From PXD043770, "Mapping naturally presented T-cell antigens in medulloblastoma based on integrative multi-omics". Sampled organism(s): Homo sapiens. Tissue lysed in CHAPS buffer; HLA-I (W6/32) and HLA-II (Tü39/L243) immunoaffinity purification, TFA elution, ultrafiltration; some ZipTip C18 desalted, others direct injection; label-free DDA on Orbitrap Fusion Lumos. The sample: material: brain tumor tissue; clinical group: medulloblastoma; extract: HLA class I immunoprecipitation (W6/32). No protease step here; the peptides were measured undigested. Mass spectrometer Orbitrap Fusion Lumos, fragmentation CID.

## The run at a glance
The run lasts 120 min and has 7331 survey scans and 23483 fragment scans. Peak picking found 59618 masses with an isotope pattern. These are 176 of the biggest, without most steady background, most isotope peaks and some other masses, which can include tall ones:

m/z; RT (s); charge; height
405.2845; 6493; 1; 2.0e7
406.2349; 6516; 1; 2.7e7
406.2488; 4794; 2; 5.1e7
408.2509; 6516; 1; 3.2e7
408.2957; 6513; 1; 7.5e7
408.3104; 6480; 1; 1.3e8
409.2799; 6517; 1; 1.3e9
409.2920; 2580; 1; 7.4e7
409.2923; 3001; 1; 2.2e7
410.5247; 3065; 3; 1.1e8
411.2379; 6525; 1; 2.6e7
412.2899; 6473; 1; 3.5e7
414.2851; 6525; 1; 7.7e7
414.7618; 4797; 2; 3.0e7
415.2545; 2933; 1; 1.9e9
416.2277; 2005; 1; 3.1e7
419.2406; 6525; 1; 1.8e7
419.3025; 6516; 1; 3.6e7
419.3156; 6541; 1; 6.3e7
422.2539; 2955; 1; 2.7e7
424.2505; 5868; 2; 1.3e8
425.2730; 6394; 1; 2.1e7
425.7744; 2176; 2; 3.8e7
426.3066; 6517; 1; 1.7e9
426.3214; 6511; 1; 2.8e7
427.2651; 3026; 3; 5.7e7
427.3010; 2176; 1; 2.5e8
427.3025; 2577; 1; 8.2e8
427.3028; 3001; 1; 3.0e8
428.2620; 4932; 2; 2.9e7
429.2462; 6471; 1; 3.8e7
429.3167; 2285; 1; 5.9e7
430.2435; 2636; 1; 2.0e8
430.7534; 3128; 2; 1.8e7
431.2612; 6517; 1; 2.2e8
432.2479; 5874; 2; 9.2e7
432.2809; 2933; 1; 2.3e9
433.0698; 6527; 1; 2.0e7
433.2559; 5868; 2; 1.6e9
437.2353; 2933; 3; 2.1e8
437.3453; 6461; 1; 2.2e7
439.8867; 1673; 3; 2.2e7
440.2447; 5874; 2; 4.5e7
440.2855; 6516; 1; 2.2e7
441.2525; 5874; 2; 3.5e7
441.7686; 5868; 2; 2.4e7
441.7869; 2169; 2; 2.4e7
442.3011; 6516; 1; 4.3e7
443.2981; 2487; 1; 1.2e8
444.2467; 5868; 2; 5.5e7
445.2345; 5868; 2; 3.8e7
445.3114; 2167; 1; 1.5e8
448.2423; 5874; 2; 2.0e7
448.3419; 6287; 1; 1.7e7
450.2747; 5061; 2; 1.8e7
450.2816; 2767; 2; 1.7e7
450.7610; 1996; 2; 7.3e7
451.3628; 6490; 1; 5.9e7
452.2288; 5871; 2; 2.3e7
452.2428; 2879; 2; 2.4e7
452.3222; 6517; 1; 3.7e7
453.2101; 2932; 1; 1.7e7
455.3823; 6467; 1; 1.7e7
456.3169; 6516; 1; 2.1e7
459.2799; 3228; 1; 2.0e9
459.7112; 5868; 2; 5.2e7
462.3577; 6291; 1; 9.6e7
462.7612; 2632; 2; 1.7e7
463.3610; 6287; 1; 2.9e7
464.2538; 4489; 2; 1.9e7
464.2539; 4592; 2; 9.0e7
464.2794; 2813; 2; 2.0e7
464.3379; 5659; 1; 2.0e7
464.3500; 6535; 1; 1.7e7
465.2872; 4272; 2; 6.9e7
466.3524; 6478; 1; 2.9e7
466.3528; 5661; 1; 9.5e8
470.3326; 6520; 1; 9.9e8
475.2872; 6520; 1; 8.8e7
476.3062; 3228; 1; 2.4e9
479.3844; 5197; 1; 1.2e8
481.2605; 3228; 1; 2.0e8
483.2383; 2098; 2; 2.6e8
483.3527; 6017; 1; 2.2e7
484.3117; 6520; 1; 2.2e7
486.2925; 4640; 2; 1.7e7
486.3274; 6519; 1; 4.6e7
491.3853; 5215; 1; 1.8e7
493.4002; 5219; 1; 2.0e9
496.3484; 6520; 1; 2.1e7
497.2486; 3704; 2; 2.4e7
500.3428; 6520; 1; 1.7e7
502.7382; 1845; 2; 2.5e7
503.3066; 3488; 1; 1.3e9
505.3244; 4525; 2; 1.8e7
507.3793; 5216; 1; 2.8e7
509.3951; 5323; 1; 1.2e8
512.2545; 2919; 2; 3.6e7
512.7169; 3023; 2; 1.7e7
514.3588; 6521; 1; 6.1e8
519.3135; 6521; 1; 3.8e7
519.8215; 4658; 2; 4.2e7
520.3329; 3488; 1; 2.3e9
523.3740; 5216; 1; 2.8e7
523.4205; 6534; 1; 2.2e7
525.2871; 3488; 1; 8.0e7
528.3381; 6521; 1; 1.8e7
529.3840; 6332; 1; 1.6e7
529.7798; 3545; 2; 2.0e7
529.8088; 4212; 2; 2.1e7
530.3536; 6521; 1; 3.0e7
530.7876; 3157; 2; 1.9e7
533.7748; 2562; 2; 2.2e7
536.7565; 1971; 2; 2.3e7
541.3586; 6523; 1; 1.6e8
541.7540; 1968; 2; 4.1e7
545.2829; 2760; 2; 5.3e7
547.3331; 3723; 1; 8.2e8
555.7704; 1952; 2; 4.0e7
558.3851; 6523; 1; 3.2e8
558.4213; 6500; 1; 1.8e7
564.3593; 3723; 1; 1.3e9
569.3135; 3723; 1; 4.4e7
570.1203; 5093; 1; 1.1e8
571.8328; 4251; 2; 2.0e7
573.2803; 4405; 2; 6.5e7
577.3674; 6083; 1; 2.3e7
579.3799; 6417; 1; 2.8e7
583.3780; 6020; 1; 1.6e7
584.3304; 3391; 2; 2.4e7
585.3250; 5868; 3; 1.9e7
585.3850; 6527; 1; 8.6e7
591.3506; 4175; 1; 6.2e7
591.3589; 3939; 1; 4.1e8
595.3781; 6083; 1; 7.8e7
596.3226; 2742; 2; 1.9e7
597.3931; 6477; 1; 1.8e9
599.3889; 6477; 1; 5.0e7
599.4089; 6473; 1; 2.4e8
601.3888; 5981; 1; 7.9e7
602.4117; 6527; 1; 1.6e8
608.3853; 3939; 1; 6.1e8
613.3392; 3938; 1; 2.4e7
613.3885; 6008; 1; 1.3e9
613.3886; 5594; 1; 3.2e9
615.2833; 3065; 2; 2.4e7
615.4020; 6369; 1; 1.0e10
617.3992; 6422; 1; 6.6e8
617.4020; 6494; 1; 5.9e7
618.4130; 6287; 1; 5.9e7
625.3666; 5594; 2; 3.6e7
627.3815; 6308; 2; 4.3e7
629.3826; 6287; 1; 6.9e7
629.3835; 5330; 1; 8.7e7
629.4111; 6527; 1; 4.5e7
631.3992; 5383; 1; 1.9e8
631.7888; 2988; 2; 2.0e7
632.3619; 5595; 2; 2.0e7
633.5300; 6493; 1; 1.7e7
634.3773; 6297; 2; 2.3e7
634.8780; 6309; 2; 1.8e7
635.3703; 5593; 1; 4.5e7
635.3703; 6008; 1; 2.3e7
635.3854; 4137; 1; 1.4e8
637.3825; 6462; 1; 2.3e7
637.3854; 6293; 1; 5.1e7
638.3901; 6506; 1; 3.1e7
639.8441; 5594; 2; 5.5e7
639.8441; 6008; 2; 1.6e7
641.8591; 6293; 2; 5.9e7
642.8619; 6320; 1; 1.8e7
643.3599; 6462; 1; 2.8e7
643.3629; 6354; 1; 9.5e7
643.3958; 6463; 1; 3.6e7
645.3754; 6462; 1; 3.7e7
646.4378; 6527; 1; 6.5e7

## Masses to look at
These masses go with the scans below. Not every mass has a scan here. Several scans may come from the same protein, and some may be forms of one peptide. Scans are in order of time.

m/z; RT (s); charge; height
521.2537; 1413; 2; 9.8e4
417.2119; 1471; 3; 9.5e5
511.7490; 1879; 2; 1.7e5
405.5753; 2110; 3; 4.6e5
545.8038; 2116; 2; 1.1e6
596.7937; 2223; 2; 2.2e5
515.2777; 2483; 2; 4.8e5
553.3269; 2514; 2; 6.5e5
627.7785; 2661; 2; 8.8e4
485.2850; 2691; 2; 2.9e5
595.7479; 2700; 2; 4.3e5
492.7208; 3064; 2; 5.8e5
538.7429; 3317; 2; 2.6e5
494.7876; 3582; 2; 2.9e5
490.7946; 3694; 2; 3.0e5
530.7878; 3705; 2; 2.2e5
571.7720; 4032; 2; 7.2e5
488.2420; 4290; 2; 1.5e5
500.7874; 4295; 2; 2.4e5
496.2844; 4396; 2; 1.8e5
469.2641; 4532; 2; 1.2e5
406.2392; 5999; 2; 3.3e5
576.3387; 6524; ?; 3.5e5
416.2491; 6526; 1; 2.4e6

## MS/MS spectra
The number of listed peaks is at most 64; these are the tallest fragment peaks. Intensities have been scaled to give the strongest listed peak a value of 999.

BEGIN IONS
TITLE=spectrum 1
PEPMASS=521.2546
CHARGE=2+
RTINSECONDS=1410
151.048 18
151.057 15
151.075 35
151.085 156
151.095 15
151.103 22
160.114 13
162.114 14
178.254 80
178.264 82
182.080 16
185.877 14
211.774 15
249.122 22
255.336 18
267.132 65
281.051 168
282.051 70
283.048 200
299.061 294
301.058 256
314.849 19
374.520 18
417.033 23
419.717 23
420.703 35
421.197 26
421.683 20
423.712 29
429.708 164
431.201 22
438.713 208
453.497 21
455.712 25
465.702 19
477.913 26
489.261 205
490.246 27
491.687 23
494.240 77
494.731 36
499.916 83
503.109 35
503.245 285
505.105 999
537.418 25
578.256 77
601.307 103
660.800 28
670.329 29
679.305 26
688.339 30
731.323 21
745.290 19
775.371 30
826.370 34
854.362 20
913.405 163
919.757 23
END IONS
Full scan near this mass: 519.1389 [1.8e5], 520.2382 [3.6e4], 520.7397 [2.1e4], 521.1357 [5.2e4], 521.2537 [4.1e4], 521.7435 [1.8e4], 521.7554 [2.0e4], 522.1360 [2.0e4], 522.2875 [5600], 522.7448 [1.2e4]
Candidates:
* KSFTHSSTF	99%
Peak identities:
- y2, 267.132
- y5, 578.256
- y6, 679.305
- y7, 826.370
- y8, 913.405
- b5, 601.307
- b6, 688.339
- b7, 775.371
- b8^2, 438.713
- y2-H2O, 249.122
- b6-H2O, 670.329
- b8-H2O^2, 429.708

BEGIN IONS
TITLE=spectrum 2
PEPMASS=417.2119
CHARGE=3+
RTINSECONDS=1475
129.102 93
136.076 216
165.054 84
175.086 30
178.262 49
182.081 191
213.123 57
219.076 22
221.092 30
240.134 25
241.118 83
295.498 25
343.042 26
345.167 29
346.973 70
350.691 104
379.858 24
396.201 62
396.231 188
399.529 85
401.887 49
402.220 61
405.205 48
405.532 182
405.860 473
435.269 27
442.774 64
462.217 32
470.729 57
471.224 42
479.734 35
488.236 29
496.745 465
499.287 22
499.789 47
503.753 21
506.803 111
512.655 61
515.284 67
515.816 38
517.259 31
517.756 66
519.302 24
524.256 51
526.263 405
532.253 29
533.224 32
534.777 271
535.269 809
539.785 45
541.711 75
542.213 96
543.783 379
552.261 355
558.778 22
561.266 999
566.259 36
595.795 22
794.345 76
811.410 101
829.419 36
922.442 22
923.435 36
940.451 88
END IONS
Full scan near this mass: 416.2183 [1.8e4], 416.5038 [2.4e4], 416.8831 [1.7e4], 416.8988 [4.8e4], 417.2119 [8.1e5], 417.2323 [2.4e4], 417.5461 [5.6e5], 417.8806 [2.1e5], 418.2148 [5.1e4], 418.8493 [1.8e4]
Candidates:
* KEYERFSKY	99%
Peak identities:
- y1, 182.081
- y5^2, 350.691
- y6, 829.419
- y7^2, 496.745
- y8^2, 561.266
- b7, 940.451
- b7^2, 470.729
- b8^2, 534.777
- y4-H2O, 526.263
- y6-H2O, 811.410
- y7-NH3^2, 488.236
- y8-H2O^2, 552.261
- b2-H2O, 240.134
- b2-NH3, 241.118
- b4-NH3, 533.224
- b5-NH3^2, 345.167
- b7-H2O, 922.442
- b7-NH3^2, 462.217
- RFSK internal, 519.302
- Imm-Y, 136.076

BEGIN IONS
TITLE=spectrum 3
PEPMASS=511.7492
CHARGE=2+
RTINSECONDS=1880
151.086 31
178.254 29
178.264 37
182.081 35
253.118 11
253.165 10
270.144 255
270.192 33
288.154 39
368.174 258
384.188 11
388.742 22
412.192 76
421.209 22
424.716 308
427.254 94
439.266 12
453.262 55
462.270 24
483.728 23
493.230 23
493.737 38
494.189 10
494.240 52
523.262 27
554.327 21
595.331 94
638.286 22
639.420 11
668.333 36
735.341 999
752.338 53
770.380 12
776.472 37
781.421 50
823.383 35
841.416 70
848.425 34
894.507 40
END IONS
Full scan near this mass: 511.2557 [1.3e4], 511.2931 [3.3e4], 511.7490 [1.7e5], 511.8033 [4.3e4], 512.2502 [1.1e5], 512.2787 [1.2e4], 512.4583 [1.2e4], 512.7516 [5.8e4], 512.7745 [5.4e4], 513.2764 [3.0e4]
Candidates:
* SSLPDNRAY	99%
Peak identities:
- y1, 182.081
- y2, 253.118
- y4, 523.262
- y5, 638.286
- y6, 735.341
- y6^2, 368.174
- y7, 848.425
- y7^2, 424.716
- b3, 288.154
- b7, 770.380
- b8, 841.416
- b8^2, 421.209
- b3-H2O, 270.144
Likely also present: KLIGQVHEV (2+), giving y3 384.188, b6 639.420, y6 668.333, b7 776.472, y7 781.421, y8 894.507

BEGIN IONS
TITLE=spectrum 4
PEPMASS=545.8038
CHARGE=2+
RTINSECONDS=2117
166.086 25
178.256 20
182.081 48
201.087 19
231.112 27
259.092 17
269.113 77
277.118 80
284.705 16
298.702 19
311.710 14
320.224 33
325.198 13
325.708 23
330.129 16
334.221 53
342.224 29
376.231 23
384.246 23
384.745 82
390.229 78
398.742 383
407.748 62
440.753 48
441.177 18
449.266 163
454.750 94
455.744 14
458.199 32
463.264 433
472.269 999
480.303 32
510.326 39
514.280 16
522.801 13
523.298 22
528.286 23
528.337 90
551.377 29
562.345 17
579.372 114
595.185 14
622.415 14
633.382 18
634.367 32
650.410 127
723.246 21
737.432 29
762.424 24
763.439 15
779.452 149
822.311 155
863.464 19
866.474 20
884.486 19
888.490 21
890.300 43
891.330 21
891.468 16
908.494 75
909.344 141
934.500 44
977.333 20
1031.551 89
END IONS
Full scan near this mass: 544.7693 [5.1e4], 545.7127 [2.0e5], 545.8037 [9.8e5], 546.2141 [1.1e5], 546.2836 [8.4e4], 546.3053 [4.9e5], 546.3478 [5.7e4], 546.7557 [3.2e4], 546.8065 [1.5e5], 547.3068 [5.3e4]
Candidates:
* RARIVAEEF	99%
Peak identities:
- y1, 166.086
- y7, 863.464
- y8, 934.500
- b3, 384.246
- b5^2, 298.702
- b6^2, 334.221
- b7^2, 398.742
- b8^2, 463.264
- y2-H2O, 277.118
- b4-NH3, 480.303
- b5-NH3, 579.372
- b6-NH3, 650.410
- b6-NH3^2, 325.708
- b7-NH3, 779.452
- b7-NH3^2, 390.229
- b8-NH3, 908.494
- b8-NH3^2, 454.750
- AEE internal, 330.129

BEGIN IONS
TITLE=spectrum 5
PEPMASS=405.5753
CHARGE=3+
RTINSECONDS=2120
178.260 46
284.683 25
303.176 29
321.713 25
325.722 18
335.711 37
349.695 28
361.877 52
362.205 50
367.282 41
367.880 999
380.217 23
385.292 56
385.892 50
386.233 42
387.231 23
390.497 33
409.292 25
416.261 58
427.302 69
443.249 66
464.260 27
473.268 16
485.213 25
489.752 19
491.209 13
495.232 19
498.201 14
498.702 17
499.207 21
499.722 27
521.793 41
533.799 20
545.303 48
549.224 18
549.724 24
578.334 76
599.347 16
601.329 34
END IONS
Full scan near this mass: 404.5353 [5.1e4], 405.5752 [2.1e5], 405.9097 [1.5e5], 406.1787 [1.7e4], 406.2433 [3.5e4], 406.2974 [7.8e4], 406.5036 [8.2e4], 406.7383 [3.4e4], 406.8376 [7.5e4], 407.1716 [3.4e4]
Candidates:
* RRFPLEQRL	90%
Peak identities:
- y3, 416.261
- y4, 545.303
- b5^2, 335.711
- b7^2, 464.260
- b3-NH3, 443.249
- b8-NH3^2, 533.799

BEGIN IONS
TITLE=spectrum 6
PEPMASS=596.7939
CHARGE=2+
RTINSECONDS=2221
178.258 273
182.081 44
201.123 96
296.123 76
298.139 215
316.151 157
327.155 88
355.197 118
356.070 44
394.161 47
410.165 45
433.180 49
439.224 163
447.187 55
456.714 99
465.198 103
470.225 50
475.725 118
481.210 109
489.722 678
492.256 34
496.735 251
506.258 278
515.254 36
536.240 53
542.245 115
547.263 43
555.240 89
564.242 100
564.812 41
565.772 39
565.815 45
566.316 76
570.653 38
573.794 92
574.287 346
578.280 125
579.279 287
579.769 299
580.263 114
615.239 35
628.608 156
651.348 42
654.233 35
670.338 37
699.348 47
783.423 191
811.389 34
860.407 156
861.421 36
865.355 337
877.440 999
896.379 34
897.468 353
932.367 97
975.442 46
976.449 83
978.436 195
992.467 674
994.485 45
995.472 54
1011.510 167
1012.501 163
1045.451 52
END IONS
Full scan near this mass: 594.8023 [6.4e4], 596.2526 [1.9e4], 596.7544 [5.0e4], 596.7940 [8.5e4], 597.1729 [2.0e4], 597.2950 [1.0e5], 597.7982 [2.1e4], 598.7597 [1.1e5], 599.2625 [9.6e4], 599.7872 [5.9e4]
Candidates:
* VTDPEKLNNY	99%
Peak identities:
- y1, 182.081
- y2, 296.123
- y3, 410.165
- y5, 651.348
- y7, 877.440
- y7^2, 439.224
- y8, 992.467
- y8^2, 496.735
- y9^2, 547.263
- b2, 201.123
- b3, 316.151
- b5, 542.245
- b6, 670.338
- b7, 783.423
- b8, 897.468
- b9, 1011.510
- b9^2, 506.258
- y7-NH3, 860.407
- y8-NH3, 975.442
- b3-H2O, 298.139
- b9-NH3, 994.485
- PEK internal, 355.197
- DPEK internal, 470.225

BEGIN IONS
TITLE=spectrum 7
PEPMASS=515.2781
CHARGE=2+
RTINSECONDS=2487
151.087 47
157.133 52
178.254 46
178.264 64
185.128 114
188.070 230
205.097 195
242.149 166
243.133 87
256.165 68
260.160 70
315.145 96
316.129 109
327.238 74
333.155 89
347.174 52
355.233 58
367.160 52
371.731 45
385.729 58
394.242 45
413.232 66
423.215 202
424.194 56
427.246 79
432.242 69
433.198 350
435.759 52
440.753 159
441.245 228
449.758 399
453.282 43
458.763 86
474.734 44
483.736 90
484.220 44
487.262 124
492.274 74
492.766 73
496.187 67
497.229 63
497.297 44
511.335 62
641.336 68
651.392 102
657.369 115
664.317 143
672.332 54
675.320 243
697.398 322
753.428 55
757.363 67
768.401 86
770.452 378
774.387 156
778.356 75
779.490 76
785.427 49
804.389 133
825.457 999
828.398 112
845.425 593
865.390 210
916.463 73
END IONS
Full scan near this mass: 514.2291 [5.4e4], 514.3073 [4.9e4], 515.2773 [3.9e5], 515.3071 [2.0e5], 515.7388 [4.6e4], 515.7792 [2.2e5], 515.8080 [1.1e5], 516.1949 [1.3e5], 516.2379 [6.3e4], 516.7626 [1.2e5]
Candidates:
* LAAVRGEQW	99%
Peak identities:
- y1, 205.097
- y2, 333.155
- y5, 675.320
- y6, 774.387
- y7, 845.425
- y7^2, 423.215
- y8, 916.463
- b2, 185.128
- b3, 256.165
- b4, 355.233
- b5, 511.335
- b7, 697.398
- b8, 825.457
- b8^2, 413.232
- y2-H2O, 315.145
- y2-NH3, 316.129
- y6-NH3, 757.363
- y7-NH3, 828.398
- a2, 157.133
- a4, 327.238
- AAV internal, 242.149

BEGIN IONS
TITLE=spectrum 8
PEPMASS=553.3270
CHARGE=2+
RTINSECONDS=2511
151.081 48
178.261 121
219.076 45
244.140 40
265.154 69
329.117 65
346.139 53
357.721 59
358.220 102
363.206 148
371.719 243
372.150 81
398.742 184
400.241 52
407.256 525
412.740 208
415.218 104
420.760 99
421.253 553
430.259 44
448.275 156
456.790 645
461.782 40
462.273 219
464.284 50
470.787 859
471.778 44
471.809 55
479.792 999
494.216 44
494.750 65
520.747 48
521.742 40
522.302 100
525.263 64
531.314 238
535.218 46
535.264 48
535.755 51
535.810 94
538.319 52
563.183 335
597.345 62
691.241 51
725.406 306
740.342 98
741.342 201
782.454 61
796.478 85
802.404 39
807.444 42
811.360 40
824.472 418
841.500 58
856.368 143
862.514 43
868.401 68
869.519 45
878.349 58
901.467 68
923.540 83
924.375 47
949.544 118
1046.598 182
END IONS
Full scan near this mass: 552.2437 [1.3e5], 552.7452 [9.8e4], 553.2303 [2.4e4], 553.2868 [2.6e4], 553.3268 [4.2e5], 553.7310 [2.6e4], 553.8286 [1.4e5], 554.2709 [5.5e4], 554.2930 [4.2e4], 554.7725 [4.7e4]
Candidates:
* RSRTLQVVF	99%
Peak identities:
- y2, 265.154
- y7, 862.514
- y8, 949.544
- b2, 244.140
- b3, 400.241
- b6^2, 371.719
- b7, 841.500
- b7^2, 421.253
- b8^2, 470.787
- b5-NH3, 597.345
- b6-NH3, 725.406
- b6-NH3^2, 363.206
- b7-NH3, 824.472
- b7-NH3^2, 412.740
- b8-NH3, 923.540
- b8-H2O^2, 461.782
- b8-NH3^2, 462.273

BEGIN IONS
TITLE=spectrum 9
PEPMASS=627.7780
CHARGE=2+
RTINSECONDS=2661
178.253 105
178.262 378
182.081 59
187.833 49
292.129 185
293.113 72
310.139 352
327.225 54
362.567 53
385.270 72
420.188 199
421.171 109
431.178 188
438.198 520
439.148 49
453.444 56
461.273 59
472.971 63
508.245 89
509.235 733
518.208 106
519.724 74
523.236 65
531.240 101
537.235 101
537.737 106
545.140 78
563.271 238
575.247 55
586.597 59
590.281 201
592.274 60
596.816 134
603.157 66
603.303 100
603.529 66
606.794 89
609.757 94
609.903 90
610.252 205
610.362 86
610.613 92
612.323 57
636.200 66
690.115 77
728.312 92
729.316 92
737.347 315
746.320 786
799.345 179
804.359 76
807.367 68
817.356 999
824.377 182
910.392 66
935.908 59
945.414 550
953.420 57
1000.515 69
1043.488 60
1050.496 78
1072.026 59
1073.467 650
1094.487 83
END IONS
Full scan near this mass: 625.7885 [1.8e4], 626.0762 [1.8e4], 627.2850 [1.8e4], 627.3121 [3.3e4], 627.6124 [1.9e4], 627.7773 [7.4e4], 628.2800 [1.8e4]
Candidates:
* ATEESDLAQQY	99%
Peak identities:
- y1, 182.081
- y2, 310.139
- y3, 438.198
- y4, 509.235
- y6, 737.347
- y7, 824.377
- y8, 953.420
- b4, 431.178
- b5, 518.208
- b7, 746.320
- b8, 817.356
- b9, 945.414
- b10, 1073.467
- y2-H2O, 292.129
- y2-NH3, 293.113
- y3-H2O, 420.188
- y3-NH3, 421.171
- b7-H2O, 728.312
- b8-H2O, 799.345

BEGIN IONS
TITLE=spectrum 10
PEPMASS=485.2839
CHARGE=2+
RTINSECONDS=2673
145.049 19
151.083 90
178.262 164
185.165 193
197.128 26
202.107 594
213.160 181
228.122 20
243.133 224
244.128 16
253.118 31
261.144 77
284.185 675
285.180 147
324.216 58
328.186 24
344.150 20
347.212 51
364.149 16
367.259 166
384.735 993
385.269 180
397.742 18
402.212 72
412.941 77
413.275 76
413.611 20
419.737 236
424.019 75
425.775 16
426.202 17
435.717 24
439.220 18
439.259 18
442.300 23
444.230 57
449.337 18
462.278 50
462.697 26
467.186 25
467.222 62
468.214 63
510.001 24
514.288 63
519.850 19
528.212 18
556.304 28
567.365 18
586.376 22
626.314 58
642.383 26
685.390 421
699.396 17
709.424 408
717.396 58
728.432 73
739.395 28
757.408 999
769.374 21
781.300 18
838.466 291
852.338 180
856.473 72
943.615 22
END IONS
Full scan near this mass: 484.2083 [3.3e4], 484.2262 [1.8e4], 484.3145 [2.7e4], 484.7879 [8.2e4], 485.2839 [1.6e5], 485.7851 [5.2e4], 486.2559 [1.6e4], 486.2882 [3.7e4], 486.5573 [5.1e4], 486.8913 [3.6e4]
Candidates:
* IVDKGPVEL	99%
Peak identities:
- y2, 261.144
- y5, 514.288
- y6, 642.383
- y7, 757.408
- y8, 856.473
- b2, 213.160
- b3, 328.186
- b7, 709.424
- b8, 838.466
- b8^2, 419.737
- y2-H2O, 243.133
- y7-H2O, 739.395
- b4-NH3, 439.259
- a2, 185.165

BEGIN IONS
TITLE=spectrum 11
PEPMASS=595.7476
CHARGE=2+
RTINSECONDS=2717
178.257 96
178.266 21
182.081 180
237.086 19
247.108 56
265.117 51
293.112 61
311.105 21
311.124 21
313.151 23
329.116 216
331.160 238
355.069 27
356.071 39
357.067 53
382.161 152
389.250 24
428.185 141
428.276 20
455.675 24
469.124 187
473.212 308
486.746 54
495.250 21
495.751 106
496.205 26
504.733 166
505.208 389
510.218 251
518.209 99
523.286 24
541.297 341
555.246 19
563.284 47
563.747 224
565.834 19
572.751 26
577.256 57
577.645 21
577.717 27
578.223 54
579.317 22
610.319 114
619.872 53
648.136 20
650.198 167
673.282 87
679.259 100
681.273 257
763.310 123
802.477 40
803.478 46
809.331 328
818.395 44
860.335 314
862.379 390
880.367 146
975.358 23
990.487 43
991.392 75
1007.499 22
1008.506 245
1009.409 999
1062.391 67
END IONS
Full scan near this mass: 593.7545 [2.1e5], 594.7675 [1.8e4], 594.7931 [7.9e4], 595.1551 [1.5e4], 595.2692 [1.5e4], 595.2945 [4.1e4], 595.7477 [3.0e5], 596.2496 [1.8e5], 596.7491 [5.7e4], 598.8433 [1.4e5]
Candidates:
* ISDSDYQAEY	99%
Peak identities:
- y1, 182.081
- y2, 311.124
- y3, 382.161
- y4, 510.218
- y5, 673.282
- b5, 518.209
- b6, 681.273
- b7, 809.331
- b8, 880.367
- b9, 1009.409
- y2-H2O, 293.112
- b9-H2O, 991.392

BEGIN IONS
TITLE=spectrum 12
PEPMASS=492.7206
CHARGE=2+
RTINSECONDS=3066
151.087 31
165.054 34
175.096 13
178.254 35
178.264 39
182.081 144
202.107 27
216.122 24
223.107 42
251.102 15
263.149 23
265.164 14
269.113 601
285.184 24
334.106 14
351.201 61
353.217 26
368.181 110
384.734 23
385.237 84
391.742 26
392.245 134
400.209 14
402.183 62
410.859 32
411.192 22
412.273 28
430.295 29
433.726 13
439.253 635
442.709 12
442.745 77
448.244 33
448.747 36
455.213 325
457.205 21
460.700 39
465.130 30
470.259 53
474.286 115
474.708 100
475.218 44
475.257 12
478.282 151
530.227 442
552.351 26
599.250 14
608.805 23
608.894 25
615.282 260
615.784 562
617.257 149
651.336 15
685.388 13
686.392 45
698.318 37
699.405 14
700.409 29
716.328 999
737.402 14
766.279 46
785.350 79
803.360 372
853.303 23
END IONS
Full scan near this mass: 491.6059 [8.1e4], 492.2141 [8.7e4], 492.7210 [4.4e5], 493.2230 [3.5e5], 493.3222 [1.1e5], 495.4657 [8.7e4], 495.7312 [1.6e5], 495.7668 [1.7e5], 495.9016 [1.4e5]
Candidates:
* AM[+15.9949]DPVSVSY	99%
Peak identities:
- y1, 182.081
- y2, 269.113
- y3, 368.181
- y4, 455.213
- y6, 651.336
- b3, 334.106
- b5, 530.227
- b6, 617.257
- b7, 716.328
- b8, 803.360
- y2-H2O, 251.102
- b6-H2O, 599.250
- b7-H2O, 698.318
- b8-H2O, 785.350
- PVSVS internal, 470.259

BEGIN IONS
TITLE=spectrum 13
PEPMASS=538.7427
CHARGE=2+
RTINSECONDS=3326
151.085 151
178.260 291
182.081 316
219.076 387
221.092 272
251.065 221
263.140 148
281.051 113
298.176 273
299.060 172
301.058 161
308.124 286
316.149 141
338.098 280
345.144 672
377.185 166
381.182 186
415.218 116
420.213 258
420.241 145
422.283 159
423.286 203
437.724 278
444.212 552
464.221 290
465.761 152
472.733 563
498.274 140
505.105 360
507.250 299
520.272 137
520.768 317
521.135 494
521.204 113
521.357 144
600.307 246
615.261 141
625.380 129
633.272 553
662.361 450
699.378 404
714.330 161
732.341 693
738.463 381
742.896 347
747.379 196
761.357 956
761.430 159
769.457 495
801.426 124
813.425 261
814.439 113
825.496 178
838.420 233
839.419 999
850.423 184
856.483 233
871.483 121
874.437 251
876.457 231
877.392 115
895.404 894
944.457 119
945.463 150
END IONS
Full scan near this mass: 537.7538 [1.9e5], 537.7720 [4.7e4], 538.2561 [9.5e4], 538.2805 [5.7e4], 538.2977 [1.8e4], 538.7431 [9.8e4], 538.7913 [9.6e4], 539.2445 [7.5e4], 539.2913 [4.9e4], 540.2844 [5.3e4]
Candidates:
* ESDSTIVYY	90%
Peak identities:
- y1, 182.081
- y2, 345.144
- y3, 444.212
- b6, 633.272
- b7, 732.341
- b8, 895.404
- b6-H2O, 615.261
- b7-H2O, 714.330
- b8-H2O, 877.392
Likely also present: SLDVGGPLRY (2+), giving b3 316.149, b4 415.218, y6 662.361, y7 761.430, y8 876.457

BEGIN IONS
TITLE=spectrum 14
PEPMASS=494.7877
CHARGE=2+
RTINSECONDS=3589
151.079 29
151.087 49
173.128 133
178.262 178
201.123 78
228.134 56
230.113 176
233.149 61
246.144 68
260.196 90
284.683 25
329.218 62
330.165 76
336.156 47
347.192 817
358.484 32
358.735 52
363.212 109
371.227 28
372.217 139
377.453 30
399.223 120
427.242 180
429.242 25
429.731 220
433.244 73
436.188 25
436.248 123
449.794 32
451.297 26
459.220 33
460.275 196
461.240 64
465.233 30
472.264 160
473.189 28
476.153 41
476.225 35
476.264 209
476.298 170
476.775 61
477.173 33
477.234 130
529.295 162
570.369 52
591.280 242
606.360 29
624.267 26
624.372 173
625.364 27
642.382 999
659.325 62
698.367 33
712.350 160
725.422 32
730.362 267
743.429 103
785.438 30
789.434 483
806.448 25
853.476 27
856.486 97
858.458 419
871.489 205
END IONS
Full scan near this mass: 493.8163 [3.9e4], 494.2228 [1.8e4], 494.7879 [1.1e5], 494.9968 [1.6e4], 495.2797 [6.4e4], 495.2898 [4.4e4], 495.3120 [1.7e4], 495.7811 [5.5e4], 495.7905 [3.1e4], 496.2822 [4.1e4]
Candidates:
* QTSLVLTQV	80%
* QLSTVITQV	10%
Peak identities for the leading candidate:
- y2, 246.144
- y3, 347.192
- y4, 460.275
- b2, 230.113
- b5, 529.295
- b6, 642.382
- b7, 743.429
- b8, 871.489
- y2-H2O, 228.134
- y3-NH3, 330.165
- b6-H2O, 624.372
- b7-H2O, 725.422
- b8-H2O, 853.476

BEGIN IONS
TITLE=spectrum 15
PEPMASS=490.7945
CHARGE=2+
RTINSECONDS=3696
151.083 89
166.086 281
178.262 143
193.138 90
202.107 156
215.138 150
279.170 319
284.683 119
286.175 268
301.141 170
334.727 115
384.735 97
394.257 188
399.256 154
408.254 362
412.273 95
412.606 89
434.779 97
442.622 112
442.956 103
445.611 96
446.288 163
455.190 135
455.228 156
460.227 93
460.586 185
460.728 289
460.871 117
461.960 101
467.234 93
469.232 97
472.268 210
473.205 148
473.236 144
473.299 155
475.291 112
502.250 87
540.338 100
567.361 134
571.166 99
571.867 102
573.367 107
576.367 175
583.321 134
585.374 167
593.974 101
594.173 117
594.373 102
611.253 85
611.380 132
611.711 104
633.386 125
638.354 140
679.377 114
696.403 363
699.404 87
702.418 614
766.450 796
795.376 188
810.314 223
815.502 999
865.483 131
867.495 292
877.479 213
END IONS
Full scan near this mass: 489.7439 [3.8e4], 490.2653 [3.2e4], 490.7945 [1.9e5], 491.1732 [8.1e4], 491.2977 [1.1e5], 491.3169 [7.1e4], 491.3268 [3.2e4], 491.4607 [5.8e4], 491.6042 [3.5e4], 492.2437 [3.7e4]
Candidates:
* ITKYPVLF	99%
Peak identities:
- y1, 166.086
- y2, 279.170
- y4, 475.291
- y5, 638.354
- y6, 766.450
- y7, 867.495
- b2, 215.138
- b6, 702.418
- b7, 815.502
- b7^2, 408.254

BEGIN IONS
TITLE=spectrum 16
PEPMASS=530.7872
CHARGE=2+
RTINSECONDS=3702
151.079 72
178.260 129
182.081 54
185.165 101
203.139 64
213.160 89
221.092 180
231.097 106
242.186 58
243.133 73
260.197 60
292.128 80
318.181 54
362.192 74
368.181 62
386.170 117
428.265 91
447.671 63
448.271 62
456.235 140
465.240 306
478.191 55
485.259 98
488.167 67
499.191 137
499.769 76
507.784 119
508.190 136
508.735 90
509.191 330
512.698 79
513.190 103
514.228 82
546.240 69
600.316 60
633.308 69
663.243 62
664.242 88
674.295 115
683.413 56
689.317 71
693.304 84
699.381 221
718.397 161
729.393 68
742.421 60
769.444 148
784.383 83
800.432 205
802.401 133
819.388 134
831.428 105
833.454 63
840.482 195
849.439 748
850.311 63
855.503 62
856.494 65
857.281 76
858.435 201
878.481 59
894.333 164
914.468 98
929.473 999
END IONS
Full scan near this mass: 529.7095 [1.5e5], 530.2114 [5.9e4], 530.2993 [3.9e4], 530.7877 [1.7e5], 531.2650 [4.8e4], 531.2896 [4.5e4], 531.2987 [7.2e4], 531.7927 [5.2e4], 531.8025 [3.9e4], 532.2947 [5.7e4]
Candidates:
* KLWGDVTEI	99%
Peak identities:
- y3, 362.192
- y6, 633.308
- y7, 819.388
- b2, 242.186
- b3, 428.265
- b5, 600.316
- b6, 699.381
- b7, 800.432
- b8, 929.473
- b8^2, 465.240
- y2-H2O, 243.133
- y8-H2O, 914.468
- b8-H2O^2, 456.235
Likely also present: TSDELQFGY (2+), giving y1 182.081, y3 386.170, y4 514.228, b5 546.240, b6 674.295

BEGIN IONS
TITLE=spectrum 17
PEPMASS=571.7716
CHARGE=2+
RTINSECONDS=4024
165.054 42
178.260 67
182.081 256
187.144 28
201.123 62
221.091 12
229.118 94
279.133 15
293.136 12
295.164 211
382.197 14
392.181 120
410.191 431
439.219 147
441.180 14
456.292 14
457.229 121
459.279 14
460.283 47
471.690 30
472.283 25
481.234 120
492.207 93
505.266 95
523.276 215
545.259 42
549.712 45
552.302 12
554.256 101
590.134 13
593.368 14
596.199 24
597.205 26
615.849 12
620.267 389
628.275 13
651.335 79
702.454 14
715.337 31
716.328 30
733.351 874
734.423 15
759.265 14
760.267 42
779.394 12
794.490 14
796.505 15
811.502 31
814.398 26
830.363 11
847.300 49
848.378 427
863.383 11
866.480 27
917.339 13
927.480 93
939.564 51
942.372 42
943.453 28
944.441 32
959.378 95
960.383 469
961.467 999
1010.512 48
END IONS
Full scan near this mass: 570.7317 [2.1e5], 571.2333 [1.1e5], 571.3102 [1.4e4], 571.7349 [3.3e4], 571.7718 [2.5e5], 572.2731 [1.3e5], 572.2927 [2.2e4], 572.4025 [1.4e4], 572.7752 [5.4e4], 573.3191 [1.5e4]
Candidates:
* FSEQQLDLY	99%
Peak identities:
- y1, 182.081
- y2, 295.164
- y3, 410.191
- y4, 523.276
- y5, 651.335
- y6, 779.394
- b4, 492.207
- b5, 620.267
- b6, 733.351
- b7, 848.378
- b8, 961.467
- y3-H2O, 392.181
- y4-H2O, 505.266
- b6-H2O, 715.337
- b6-NH3, 716.328
- b7-H2O, 830.363
- b8-H2O, 943.453
- b8-NH3, 944.441
- LD-CO internal, 201.123
- LD internal, 229.118
Likely also present: FADDM[+15.9949]YSLY (2+), giving y3 382.197, y4 545.259, b5 596.199, b6 759.265, b8 959.378

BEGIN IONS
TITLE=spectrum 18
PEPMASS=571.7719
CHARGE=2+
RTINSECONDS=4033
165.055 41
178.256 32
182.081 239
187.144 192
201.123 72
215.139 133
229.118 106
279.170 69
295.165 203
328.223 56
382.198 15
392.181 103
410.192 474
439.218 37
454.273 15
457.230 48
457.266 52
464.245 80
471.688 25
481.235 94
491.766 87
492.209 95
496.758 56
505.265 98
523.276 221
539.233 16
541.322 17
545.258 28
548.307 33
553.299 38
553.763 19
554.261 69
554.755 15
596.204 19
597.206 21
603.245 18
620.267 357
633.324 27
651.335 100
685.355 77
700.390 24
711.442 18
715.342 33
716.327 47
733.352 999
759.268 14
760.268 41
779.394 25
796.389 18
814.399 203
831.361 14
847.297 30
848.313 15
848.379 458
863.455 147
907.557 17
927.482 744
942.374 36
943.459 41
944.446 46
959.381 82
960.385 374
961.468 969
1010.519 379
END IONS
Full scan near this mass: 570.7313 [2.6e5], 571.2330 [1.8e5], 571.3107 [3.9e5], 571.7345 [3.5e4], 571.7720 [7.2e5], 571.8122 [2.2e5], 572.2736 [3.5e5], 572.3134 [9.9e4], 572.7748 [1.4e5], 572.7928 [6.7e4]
The same precursor as scan 17 and at about the same time. Shared peaks include that scan's b7, b8, y1, y2, y3, y4, y5 and y6.
Candidates:
* FSEQQLDLY	99%
Peak identities:
- y1, 182.081
- y2, 295.165
- y3, 410.192
- y4, 523.276
- y5, 651.335
- y6, 779.394
- b4, 492.209
- b5, 620.267
- b6, 733.352
- b7, 848.379
- b8, 961.468
- y3-H2O, 392.181
- y4-H2O, 505.265
- y5-H2O, 633.324
- b5-NH3, 603.245
- b6-H2O, 715.342
- b6-NH3, 716.327
- b8-H2O, 943.459
- LD-CO internal, 201.123
- LD internal, 229.118
Likely also present: TLLEKDYFL (2+), giving b2 215.139, y2 279.170, b3 328.223, b4 457.266, y5 685.355, b6 700.390, y6 814.399, b7 863.455, y7 927.482, b8 1010.519

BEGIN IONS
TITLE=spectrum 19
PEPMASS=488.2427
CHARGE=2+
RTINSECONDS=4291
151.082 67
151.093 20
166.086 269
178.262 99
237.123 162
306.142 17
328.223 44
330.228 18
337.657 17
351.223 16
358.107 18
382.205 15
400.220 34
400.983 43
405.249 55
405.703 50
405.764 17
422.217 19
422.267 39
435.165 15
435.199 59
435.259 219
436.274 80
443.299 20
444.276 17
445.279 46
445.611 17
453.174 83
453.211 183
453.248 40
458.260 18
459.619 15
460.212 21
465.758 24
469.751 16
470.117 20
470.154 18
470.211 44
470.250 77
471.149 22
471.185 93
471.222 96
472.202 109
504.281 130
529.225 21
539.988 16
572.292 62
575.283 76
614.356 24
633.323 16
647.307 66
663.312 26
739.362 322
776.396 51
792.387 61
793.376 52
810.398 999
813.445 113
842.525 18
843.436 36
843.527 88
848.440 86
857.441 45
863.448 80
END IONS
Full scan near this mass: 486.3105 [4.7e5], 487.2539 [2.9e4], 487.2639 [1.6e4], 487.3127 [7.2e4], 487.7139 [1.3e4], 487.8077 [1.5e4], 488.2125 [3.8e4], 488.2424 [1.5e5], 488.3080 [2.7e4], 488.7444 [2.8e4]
Candidates:
* NIDEGPLAF	99%
Peak identities:
- y1, 166.086
- y2, 237.123
- y5, 504.281
- y6, 633.323
- b4, 472.202
- b5, 529.225
- b7, 739.362
- b8, 810.398
- b8-H2O, 792.387
- b8-NH3, 793.376

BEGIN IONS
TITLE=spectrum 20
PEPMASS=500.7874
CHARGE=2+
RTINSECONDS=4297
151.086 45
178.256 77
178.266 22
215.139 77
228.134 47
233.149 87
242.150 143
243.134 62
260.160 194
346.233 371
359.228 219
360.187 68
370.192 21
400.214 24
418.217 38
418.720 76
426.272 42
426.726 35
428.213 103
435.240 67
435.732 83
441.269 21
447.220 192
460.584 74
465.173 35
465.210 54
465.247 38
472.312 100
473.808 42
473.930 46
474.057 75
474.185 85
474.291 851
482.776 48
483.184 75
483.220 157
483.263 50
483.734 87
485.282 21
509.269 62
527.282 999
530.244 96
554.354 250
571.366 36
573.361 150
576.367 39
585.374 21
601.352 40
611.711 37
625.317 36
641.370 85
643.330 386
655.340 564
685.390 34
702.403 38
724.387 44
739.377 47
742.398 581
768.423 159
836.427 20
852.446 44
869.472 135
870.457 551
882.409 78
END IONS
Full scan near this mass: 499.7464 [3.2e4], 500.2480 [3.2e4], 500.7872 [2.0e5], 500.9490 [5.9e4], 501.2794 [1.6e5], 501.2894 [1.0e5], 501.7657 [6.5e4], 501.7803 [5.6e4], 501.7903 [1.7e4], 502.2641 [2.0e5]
Candidates:
* GLQEVQITL	98%
Peak identities:
- y2, 233.149
- y3, 346.233
- y4, 474.291
- y5, 573.361
- y6, 702.403
- b4, 428.213
- b5, 527.282
- b6, 655.340
- b7, 768.423
- b8, 869.472
- y2-H2O, 215.139
- b5-H2O, 509.269
- b8-NH3, 852.446
- VQ internal, 228.134
- LQ internal, 242.150
Likely also present: ALSEELVQL (2+), giving y2 260.160, y3 359.228, y4 472.312, b5 530.244, y5 601.352, b6 643.330, b7 742.398, b8 870.457

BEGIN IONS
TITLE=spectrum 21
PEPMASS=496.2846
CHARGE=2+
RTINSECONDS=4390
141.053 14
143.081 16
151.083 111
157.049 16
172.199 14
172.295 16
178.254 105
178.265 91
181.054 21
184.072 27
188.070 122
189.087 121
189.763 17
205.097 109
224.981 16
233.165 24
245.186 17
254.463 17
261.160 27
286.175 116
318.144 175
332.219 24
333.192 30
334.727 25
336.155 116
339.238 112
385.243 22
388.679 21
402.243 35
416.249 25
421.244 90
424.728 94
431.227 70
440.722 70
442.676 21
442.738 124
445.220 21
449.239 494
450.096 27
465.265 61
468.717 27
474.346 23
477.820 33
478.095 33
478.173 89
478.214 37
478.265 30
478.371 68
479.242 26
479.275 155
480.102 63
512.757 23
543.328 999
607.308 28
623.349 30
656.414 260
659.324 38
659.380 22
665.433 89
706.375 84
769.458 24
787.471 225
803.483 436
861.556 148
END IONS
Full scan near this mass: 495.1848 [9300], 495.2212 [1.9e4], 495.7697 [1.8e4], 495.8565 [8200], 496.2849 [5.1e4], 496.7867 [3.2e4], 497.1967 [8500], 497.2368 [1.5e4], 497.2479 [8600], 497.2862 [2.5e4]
Candidates:
* STFLPLKW	99%
Peak identities:
- y1, 205.097
- y2, 333.192
- y4, 543.328
- y5, 656.414
- y6, 803.483
- y6^2, 402.243
- b2, 189.087
- b3, 336.155
- b4, 449.239
- b6, 659.380
- b7, 787.471
- b3-H2O, 318.144
- b4-H2O, 431.227
- b7-H2O, 769.458
- a4, 421.244
- FL-CO internal, 233.165
- FL internal, 261.160
- PLK internal, 339.238

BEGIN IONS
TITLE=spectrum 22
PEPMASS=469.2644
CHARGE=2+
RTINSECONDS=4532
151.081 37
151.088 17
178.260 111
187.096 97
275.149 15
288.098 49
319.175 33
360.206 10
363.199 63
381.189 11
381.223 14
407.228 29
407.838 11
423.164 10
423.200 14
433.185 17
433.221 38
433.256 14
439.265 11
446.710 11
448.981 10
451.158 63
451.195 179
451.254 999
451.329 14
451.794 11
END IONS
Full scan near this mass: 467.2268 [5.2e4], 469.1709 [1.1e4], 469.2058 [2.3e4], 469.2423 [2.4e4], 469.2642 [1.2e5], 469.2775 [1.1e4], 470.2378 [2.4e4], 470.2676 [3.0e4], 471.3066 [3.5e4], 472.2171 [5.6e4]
Candidates: no confident match

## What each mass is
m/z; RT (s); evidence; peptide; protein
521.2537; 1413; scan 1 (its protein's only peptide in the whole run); KSFTHSSTF; ZNF814 (or a close relative) (rests on one peptide)
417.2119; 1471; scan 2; KEYERFSKY; DDX39B (or a close relative)
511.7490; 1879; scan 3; SSLPDNRAY; VIRMA
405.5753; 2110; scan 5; RRFPLEQRL; CLPB
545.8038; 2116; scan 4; RARIVAEEF; ARPC4
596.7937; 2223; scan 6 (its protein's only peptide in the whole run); VTDPEKLNNY; DOT1L (rests on one peptide)
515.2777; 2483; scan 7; LAAVRGEQW; CYBA
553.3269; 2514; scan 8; RSRTLQVVF; PDGFRB
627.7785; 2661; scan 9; ATEESDLAQQY; P4HB
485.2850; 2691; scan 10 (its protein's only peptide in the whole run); IVDKGPVEL; INTS15 (rests on one peptide)
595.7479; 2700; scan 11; ISDSDYQAEY; CNN3
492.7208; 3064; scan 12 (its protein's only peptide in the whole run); AM[+15.9949]DPVSVSY; KLF3 (rests on one peptide)
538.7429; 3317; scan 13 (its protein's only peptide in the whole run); ESDSTIVYY; TSEN15 (rests on one peptide)
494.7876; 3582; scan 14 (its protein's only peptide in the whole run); QTSLVLTQV (uncertain); ZHX2, if the peptide is right (rests on one peptide)
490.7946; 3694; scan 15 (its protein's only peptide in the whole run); ITKYPVLF; AKAP13 (rests on one peptide)
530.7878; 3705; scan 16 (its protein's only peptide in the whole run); KLWGDVTEI; SHANK2 (rests on one peptide)
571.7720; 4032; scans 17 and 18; FSEQQLDLY; SIPA1
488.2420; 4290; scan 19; NIDEGPLAF; DHX9
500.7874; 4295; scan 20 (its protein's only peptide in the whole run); GLQEVQITL; CUX2 (rests on one peptide)
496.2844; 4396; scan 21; STFLPLKW; PDGFRB
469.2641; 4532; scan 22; unknown; -
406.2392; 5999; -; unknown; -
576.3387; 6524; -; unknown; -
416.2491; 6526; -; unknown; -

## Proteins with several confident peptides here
- Scans 8 and 21: 2 peptides of Platelet-derived growth factor receptor beta (PDGFRB, P09619). These scans cover residues 332-340 and 862-869 of its 1106 residues.